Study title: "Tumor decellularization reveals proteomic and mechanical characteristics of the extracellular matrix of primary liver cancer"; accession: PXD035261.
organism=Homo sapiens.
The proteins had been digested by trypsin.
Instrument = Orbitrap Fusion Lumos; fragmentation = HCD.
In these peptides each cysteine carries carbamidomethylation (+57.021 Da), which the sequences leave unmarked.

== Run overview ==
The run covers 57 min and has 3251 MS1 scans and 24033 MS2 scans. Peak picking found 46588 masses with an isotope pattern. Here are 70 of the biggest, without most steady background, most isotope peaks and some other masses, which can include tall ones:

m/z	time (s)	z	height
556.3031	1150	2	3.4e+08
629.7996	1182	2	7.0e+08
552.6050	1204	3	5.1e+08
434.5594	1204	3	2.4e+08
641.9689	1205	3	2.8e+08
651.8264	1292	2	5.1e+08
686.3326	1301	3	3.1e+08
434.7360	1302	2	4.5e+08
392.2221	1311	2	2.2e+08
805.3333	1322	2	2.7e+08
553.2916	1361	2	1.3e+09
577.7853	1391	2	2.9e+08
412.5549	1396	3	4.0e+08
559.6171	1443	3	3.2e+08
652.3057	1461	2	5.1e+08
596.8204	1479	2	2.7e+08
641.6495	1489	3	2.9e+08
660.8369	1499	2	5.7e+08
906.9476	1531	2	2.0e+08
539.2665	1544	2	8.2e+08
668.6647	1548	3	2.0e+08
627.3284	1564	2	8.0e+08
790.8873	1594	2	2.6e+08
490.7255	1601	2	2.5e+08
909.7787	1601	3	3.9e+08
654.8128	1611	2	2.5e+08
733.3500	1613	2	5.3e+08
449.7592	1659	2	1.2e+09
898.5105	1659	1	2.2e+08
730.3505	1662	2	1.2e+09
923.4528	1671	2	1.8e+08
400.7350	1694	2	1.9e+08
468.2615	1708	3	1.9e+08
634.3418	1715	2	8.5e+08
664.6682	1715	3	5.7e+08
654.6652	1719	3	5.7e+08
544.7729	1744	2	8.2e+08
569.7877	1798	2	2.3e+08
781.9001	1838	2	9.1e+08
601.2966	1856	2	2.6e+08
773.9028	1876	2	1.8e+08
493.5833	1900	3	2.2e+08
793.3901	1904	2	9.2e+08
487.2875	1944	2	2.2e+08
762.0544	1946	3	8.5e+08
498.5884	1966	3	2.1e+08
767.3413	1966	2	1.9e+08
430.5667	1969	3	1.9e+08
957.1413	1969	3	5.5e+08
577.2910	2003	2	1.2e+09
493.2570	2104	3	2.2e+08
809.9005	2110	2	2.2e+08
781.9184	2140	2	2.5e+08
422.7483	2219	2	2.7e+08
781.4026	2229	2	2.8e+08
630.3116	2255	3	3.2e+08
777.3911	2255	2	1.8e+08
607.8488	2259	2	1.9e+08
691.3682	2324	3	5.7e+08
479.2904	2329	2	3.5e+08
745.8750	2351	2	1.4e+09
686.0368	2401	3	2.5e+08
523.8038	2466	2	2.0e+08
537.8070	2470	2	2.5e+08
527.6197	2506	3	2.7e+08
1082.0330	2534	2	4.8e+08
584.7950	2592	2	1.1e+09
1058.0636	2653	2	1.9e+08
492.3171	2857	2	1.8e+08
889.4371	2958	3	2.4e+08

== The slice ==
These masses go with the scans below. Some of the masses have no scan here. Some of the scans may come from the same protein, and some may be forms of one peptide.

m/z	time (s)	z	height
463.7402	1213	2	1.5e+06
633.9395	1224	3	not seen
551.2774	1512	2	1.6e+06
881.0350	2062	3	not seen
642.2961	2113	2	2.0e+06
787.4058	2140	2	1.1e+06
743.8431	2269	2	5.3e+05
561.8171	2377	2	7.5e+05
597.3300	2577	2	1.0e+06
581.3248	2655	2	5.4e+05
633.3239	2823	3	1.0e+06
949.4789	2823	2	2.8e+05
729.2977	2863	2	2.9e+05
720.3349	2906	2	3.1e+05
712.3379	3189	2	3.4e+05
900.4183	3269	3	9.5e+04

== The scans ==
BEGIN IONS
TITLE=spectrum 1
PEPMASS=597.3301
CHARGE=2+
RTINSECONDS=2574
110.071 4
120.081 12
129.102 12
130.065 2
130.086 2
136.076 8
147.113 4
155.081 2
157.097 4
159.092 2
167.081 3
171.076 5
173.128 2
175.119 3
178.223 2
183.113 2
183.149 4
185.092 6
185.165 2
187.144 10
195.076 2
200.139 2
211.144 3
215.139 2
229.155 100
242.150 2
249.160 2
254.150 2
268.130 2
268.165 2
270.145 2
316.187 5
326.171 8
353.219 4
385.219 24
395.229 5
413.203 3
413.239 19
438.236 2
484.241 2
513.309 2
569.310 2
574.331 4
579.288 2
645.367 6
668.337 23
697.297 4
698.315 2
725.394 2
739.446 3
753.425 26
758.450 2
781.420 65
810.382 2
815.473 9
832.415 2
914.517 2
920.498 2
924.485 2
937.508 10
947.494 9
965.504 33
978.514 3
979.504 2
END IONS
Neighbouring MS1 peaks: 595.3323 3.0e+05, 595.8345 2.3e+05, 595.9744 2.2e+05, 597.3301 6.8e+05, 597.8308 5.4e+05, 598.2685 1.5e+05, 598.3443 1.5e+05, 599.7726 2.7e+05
Best candidate: RLDPDAIPSPI, probability 99%
Source protein: Protein transport protein Sec24C (SEC24C, P53992)
Peak identities:
ion	m/z
int. PS-CO	157.097
int. PS-H2O	167.081
int. PS	185.092
y2-H2O	211.144
y2	229.155
y3	316.187
int. LDP	326.171
b3	385.219
y4-H2O	395.229
y4	413.239
b5-H2O	579.288
b6	668.337
a7	753.425
b7	781.420
a9	937.508
b9-H2O	947.494
b9	965.504

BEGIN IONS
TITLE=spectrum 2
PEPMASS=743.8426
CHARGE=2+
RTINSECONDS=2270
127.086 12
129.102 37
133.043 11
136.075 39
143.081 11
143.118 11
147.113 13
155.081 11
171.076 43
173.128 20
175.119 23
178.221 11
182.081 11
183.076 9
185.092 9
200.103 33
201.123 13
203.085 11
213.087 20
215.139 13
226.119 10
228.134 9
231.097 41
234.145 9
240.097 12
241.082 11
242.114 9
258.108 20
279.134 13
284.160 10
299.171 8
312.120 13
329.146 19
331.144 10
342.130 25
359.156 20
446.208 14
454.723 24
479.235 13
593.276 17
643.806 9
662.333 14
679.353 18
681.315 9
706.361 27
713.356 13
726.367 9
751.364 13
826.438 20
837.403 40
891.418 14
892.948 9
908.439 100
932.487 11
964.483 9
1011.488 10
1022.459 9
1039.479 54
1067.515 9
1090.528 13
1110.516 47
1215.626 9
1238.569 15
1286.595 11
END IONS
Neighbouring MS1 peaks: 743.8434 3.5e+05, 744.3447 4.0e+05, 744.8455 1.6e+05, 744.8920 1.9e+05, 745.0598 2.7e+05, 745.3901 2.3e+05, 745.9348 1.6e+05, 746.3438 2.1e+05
Best candidate: GVAHNNLMAMAQET, probability 99%
Source protein: Complement C4-B (C4B, P0C0L5) (or a close relative)
Peak identities:
ion	m/z
a2	129.102
int. AQ	200.103
int. MA	203.085
b3	228.134
y2-H2O	231.097
int. QE-H2O	240.097
int. QE	258.108
int. AQE	329.146
int. MAQ	331.144
y3-H2O	359.156
b9-NH3^2	446.208
b9^2	454.723
b5	479.235
b6	593.276
b7	706.361
b8	837.403
b9-NH3	891.418
b9	908.439
a10	1011.488
b10-NH3	1022.459
b10	1039.479
b11	1110.516
b12	1238.569

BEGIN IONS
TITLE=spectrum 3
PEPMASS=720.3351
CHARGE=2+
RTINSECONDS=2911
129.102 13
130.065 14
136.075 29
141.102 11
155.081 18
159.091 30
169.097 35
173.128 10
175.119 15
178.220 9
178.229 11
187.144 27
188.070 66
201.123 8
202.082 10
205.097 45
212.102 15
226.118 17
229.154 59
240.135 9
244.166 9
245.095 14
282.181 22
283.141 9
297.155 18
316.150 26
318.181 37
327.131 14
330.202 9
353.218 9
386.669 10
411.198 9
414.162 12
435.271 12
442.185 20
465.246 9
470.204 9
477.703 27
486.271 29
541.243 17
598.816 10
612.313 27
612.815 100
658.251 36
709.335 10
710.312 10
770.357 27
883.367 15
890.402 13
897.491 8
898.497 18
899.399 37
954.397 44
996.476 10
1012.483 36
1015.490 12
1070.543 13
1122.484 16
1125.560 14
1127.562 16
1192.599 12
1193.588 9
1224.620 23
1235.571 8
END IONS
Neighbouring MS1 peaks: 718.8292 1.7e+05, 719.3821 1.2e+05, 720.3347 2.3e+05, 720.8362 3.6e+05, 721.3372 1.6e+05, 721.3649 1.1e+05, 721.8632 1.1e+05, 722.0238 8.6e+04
Best candidate: NPSDPM[+15.9949]PQAPALW, probability 80%; alternatively NPSDP[+15.9949]MPQAPALW, probability 20%
The peaks do not settle the modification site.
Source protein: Complement C4-B (C4B, P0C0L5) (or a close relative)
Peak identities under the best match:
ion	m/z
imm. W	159.091
y1	205.097
b2	212.102
int. APA	240.135
int. PAL	282.181
int. PQA	297.155
y2	318.181
int. APAL	353.218
b4	414.162
int. PQAPA	465.246
int. PM[+15.9949]PQ	470.204
y4	486.271
int. PM[+15.9949]PQA	541.243
b6	658.251
b8	883.367
b9-CH4SO	890.402
b9	954.397
b11	1122.484
b12	1235.571

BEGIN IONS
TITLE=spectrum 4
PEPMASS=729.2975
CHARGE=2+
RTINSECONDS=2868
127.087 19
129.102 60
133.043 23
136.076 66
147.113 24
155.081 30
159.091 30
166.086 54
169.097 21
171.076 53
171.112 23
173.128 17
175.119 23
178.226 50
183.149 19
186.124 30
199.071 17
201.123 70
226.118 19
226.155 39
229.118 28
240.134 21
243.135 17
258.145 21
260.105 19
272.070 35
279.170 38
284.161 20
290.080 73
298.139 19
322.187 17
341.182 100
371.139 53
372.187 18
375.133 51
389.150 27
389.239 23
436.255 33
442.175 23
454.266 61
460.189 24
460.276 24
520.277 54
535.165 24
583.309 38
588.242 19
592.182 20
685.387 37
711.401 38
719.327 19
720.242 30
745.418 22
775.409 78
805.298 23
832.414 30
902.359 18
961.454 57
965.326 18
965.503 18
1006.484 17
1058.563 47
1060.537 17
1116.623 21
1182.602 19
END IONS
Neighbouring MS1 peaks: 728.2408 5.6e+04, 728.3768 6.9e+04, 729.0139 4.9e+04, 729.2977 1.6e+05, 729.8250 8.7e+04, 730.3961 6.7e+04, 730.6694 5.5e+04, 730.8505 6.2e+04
Best candidate: ECVAQGCCVDLF, probability 99%
Source protein: Protein transport protein Sec24C (SEC24C, P53992)
Peak identities:
ion	m/z
imm. C(cam)	133.043
y1	166.086
b2-H2O	272.070
y2	279.170
b2	290.080
b3-H2O	371.139
b3	389.150
b4-H2O	442.175
b4	460.189
b5	588.242
b7	805.298
b8	965.326

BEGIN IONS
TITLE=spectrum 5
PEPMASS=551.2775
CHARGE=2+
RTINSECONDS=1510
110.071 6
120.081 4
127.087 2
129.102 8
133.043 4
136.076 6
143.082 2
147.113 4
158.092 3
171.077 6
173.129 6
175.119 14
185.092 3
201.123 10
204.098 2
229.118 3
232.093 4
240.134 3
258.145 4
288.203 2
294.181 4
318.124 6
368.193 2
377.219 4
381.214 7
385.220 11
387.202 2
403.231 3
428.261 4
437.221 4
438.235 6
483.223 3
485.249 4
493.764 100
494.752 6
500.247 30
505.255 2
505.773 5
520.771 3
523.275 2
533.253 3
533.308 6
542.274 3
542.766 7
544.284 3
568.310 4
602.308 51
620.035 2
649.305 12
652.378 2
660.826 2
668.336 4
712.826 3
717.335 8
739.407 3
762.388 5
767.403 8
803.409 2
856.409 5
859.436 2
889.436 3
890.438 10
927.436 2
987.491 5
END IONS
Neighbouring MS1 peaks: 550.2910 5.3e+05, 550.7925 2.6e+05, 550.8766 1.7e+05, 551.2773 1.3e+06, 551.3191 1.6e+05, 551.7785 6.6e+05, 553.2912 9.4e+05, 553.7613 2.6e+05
Best candidate: DLRDPAVCR, probability 99%
Source protein: Laminin subunit beta-2 (LAMB2, P55268)
Peak identities:
ion	m/z
imm. C(cam)	133.043
y1-NH3	158.092
y1	175.119
a2	201.123
b2	229.118
y2-NH3	318.124
b3-NH3	368.193
b3	385.220
y7^2	437.221
b4-NH3	483.223
y8-NH3^2	485.249
y8^2	493.764
b4	500.247
y4	505.255
prec-H2O^2	542.274
prec-NH3^2	542.766
y5	602.308
b6	668.336
y6	717.335
a7	739.407
b7	767.403
y7-NH3	856.409
b8	927.436

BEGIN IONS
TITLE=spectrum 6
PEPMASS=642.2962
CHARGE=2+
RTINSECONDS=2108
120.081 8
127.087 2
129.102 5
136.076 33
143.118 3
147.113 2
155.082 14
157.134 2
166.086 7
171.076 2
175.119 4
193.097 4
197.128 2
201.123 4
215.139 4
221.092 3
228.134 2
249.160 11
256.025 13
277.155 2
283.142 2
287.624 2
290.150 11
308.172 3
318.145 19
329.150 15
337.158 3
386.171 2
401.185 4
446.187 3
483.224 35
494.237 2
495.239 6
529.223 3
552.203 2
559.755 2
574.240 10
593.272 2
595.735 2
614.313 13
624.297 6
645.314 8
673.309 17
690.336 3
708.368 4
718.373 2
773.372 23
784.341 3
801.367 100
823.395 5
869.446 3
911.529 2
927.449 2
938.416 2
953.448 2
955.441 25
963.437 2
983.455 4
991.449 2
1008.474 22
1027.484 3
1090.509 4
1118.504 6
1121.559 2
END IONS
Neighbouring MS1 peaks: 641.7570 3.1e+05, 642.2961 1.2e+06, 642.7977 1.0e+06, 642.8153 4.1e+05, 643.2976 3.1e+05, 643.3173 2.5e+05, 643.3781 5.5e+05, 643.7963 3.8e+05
Best candidate: RCEQVQPGYF, probability 99%
Source protein: Laminin subunit beta-2 (LAMB2, P55268)
Peak identities:
ion	m/z
imm. F	120.081
int. PG-CO	127.087
imm. Y	136.076
int. PG	155.082
y1	166.086
int. GY-CO	193.097
int. GY	221.092
int. QV	228.134
int. QPG	283.142
int. PGY	318.145
y2	329.150
b5^2	337.158
y3	386.171
b6^2	401.185
b3	446.187
y4	483.224
b9^2	559.755
b4	574.240
a5	645.314
b5	673.309
a6	773.372
b6-NH3	784.341
b6	801.367
a8	927.449
b8-NH3	938.416
b8	955.441
a9	1090.509
b9	1118.504

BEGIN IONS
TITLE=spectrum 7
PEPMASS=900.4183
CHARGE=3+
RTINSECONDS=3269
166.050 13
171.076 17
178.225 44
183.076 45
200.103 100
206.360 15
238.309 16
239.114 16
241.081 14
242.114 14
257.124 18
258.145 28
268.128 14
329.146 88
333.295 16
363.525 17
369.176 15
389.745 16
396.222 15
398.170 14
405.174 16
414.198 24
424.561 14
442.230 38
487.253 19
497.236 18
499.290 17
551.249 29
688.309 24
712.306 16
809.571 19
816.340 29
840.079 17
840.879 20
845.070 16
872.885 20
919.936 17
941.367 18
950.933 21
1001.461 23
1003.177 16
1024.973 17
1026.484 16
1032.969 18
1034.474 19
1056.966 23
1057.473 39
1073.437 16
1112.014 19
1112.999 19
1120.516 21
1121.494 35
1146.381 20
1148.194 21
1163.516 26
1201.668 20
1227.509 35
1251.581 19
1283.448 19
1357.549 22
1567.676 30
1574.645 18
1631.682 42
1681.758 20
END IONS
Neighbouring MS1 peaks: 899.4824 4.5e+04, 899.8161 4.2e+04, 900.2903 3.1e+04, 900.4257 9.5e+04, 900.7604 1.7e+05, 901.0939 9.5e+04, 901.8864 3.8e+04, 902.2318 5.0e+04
Best candidate: AQELQQTGVLGAFESSFW[+31.9898]HM[+15.9949]QEK, probability 85%
Source protein: Laminin subunit beta-2 (LAMB2, P55268)
Peak identities:
ion	m/z
b2-NH3	183.076
b2	200.103
y2-H2O	258.145
b3	329.146
int. GAFE	405.174
b4	442.230
y4-CH4SO	487.253
y4	551.249
y5	688.309
y13^2	816.340
y14^2	872.885
y16^2	950.933
y17^2	1001.461
y18-NH3^2	1056.966
y18-NH3^2 iso1	1057.473
y19-H2O^2	1120.516
y9-CH4SO	1163.516
y9	1227.509
y13-CH4SO	1567.676
y12	1574.645
y13	1631.682

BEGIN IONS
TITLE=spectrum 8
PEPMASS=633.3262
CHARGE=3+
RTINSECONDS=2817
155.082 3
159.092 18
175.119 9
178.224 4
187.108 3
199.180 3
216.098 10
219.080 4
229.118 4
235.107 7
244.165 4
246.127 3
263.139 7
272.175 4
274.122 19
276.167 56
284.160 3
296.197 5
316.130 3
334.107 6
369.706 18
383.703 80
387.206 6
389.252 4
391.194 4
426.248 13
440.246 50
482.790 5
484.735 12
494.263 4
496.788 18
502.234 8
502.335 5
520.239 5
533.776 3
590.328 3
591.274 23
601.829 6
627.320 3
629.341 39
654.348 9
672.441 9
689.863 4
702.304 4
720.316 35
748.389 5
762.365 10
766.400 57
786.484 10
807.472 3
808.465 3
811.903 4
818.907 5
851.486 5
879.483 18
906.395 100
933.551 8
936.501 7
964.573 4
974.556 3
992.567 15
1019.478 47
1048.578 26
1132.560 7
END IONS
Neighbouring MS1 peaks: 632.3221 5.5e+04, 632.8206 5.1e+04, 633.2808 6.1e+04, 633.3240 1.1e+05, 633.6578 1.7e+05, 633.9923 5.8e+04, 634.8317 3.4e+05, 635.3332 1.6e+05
Best candidate: RPFLDHLIWEAEDTR, probability 99%
Source protein: Laminin subunit beta-2 (LAMB2, P55268)
Peak identities:
ion	m/z
imm. W	159.092
y1	175.119
int. LD	229.118
y2	276.167
int. WE	316.130
b6^2	383.703
y3	391.194
b7^2	440.246
b8^2	496.788
y4	520.239
y5	591.274
prec-H2O^3	627.320
b5	629.341
b10^2	654.348
b11^2	689.863
y6-H2O	702.304
y6	720.316
b6-H2O	748.389
b6	766.400
b13^2	811.903
a7	851.486
b7	879.483
y7	906.395
a8	964.573
b8-H2O	974.556
b8	992.567
y8	1019.478
y9	1132.560

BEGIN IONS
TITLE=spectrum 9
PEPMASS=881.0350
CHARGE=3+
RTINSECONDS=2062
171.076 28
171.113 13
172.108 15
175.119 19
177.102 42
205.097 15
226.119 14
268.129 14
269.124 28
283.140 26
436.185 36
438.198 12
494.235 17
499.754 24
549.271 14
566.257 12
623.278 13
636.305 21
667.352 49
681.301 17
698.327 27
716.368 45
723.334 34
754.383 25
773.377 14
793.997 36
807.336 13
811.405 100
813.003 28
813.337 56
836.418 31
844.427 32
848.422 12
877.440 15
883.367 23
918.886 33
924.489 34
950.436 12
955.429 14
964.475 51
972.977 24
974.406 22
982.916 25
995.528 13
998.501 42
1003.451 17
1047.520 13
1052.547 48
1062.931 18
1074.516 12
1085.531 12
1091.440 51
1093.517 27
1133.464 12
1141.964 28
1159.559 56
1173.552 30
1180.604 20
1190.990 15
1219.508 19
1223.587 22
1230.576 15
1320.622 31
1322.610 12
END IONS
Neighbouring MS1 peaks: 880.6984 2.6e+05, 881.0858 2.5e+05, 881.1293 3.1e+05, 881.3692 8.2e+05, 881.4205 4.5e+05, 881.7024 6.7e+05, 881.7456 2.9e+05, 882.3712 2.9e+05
Best candidate: GFGPTGCQACQCSHEGALSSLCEK, probability 99%
Source protein: Laminin subunit beta-2 (LAMB2, P55268)
Peak identities:
ion	m/z
a2	177.102
b2	205.097
y3	436.185
y4	549.271
y5	636.305
y6	723.334
y21^3	793.997
y22^3	813.003
y22^3 iso1	813.337
y7	836.418
y15^2	883.367
y16^2	918.886
y9	964.475
y17-NH3^2	974.406
y17^2	982.916
y18^2	1062.931
y19^2	1091.440
y10	1093.517
y20^2	1141.964
y11	1230.576

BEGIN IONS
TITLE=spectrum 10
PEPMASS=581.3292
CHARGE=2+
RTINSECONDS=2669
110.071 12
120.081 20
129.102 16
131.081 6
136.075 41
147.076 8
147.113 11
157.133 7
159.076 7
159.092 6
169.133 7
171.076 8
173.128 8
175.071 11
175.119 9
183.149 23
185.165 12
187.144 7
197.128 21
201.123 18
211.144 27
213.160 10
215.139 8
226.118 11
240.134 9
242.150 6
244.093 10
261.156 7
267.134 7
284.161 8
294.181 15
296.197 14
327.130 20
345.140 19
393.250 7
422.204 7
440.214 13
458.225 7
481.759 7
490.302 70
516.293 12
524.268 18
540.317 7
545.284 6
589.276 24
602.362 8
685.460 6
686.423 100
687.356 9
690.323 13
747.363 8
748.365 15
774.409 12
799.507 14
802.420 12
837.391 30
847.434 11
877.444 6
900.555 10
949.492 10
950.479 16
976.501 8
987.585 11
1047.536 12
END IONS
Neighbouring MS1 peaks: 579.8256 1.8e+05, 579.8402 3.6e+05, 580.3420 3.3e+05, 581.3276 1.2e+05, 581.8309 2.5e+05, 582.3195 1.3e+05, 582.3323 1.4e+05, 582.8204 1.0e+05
Best candidate: SSSTLPVPVFK, probability 99%
Source protein: C-X-C motif chemokine 13 (CXCL13, O43927)
Peak identities:
ion	m/z
imm. F	120.081
y1-H2O	129.102
a2	147.076
y1	147.113
b2	175.071
b3-H2O	244.093
y2	294.181
int. VPV	296.197
b4-H2O	345.140
y3	393.250
b5-H2O	458.225
y4	490.302
int. PVPVF	540.317
y6	686.423
y7	799.507
y8	900.555
y9	987.585

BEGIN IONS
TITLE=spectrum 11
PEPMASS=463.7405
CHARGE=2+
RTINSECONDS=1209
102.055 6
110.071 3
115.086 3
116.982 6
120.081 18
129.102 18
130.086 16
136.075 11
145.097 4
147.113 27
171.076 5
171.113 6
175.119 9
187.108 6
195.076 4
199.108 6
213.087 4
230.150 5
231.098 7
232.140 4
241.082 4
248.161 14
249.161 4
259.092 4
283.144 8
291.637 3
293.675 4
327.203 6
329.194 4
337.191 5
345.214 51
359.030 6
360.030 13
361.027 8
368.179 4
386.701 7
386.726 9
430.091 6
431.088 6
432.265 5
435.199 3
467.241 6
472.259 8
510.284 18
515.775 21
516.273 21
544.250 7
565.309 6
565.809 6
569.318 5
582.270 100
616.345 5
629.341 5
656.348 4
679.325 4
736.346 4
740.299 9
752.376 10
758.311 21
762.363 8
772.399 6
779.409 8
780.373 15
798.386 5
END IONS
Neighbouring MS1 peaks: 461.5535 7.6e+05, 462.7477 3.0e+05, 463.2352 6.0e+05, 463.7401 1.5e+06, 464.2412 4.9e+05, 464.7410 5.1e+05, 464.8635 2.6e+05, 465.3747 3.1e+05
Best candidate: FYRDPTK, probability 99%
Source protein: Laminin subunit beta-2 (LAMB2, P55268)
Peak identities:
ion	m/z
imm. F	120.081
y1-H2O	129.102
y1-NH3	130.086
imm. Y	136.075
y1	147.113
int. PT-CO	171.113
int. PT	199.108
int. DP	213.087
y2-H2O	230.150
y2	248.161
a2	283.144
b4^2	291.637
y3-H2O	327.203
y3	345.214
int. YRD	435.199
b3	467.241
b4	582.270
y5	616.345
b5	679.325
a6	752.376
b6-H2O	762.363
y6	779.409
b6	780.373

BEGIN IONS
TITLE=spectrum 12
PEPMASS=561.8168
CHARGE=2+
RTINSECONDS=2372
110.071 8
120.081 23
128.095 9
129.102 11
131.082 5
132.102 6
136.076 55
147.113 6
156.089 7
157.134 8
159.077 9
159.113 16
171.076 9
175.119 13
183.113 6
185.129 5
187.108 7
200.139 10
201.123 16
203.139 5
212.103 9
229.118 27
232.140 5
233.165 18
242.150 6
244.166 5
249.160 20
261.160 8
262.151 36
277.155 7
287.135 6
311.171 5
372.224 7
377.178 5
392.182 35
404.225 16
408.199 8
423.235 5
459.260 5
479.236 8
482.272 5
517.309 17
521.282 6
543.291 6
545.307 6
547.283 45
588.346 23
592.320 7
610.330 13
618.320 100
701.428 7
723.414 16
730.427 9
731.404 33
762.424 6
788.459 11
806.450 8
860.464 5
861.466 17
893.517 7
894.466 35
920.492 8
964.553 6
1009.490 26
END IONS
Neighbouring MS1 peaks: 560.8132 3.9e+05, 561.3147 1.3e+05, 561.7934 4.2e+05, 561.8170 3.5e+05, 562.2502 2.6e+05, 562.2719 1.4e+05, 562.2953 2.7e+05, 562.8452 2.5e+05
Best candidate: ASAGLLGAHAAAI, probability 90%
Source protein: Complement C4-B (C4B, P0C0L5) (or a close relative)
Peak identities:
ion	m/z
imm. H	110.071
a2	131.082
y1	132.102
b2	159.077
y2-H2O	185.129
y2	203.139
b3-H2O	212.103
y6^2	277.155
b4	287.135
y5	482.272
y7	610.330
y8	723.414
y10	893.517
b11	920.492
y11	964.553

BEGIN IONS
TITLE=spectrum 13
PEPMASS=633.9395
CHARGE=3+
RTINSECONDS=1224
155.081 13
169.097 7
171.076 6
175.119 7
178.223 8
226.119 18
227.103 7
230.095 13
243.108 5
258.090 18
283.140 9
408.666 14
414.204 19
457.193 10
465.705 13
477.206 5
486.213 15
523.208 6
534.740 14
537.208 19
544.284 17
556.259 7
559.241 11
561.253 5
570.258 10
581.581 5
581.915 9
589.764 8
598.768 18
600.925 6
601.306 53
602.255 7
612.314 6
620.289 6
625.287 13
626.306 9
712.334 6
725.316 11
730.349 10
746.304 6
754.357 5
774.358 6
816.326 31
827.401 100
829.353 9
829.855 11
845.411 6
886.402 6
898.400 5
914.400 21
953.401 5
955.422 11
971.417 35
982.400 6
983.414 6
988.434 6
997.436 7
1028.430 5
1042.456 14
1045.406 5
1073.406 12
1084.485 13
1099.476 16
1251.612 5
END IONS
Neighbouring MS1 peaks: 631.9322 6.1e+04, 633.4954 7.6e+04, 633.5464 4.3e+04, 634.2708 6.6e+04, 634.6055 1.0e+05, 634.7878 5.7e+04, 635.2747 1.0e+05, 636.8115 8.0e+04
Best candidate: GGQCRPCPCPEGPGSQR, probability 99%
Source protein: Laminin subunit beta-2 (LAMB2, P55268)
Peak identities:
ion	m/z
int. GP	155.081
y1	175.119
int. PE	227.103
int. PC-CO	230.095
b3	243.108
int. PC	258.090
b7^2	408.666
y8^2	414.204
b8^2	457.193
b9^2	537.208
y5	544.284
b5	559.241
y6	601.306
y7-H2O	712.334
y7	730.349
b7	816.326
y8	827.401
y14^2	829.353
y14^2 iso1	829.855
a9	1045.406
b9	1073.406
y10	1084.485

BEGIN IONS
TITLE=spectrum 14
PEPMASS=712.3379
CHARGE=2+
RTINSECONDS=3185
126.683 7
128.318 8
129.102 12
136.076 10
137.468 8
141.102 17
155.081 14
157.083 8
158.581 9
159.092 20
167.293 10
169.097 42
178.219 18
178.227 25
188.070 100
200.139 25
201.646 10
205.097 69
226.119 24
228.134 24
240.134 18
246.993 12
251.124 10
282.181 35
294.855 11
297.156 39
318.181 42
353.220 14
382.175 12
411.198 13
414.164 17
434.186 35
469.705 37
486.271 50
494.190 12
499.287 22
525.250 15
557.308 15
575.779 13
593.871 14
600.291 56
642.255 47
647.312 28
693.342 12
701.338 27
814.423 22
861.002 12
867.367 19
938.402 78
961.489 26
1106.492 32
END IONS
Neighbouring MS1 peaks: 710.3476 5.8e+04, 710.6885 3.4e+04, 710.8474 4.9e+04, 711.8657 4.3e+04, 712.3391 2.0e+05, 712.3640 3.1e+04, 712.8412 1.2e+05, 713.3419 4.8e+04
Best candidate: NPSDPMPQAPALW, probability 99%
Source protein: Complement C4-B (C4B, P0C0L5) (or a close relative)
Peak identities:
ion	m/z
imm. W	159.092
y1	205.097
int. APA	240.134
int. PAL	282.181
int. PQA	297.156
y2	318.181
int. APAL	353.220
b4	414.164
y4	486.271
b5-NH3	494.190
int. PMPQA	525.250
y5	557.308
b6	642.255
b8	867.367
b9	938.402
b11	1106.492

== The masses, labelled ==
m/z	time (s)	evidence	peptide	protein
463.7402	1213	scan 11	FYRDPTK	LAMB2
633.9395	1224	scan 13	GGQCRPCPCPEGPGSQR	LAMB2
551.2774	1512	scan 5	DLRDPAVCR	LAMB2
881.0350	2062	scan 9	GFGPTGCQACQCSHEGALSSLCEK	LAMB2
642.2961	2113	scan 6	RCEQVQPGYF	LAMB2
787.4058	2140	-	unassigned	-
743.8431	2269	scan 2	GVAHNNLMAMAQET	C4B (or a close relative)
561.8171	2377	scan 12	ASAGLLGAHAAAI	C4B (or a close relative)
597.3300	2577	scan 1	RLDPDAIPSPI	SEC24C
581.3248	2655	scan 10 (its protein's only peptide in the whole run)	SSSTLPVPVFK	CXCL13 (rests on one peptide)
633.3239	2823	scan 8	RPFLDHLIWEAEDTR	LAMB2
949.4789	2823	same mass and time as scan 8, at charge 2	RPFLDHLIWEAEDTR	LAMB2
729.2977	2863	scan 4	ECVAQGCCVDLF	SEC24C
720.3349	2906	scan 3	NPSDPM[+15.9949]PQAPALW (site uncertain)	C4B (or a close relative)
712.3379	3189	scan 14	NPSDPMPQAPALW	C4B (or a close relative)
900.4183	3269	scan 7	AQELQQTGVLGAFESSFW[+31.9898]HM[+15.9949]QEK	LAMB2

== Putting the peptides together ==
- Scans 1 and 4: 2 peptides of Protein transport protein Sec24C (SEC24C, P53992). These scans cover residues 320-330 and 686-697 of its 1094 residues.
- Scans 2, 3, 12 and 14: 3 peptides of Complement C4-B (C4B, P0C0L5). These scans cover residues 1183-1195, 1211-1224 and 1249-1261 of its 1744 residues. Each could also come from a close relative.
- Scans 5, 6, 7, 8, 9, 11 and 13: 7 peptides of Laminin subunit beta-2 (LAMB2, P55268). These scans cover residues 393-408, 551-575, 822-845, 921-937 and 1215-1237 of its 1798 residues.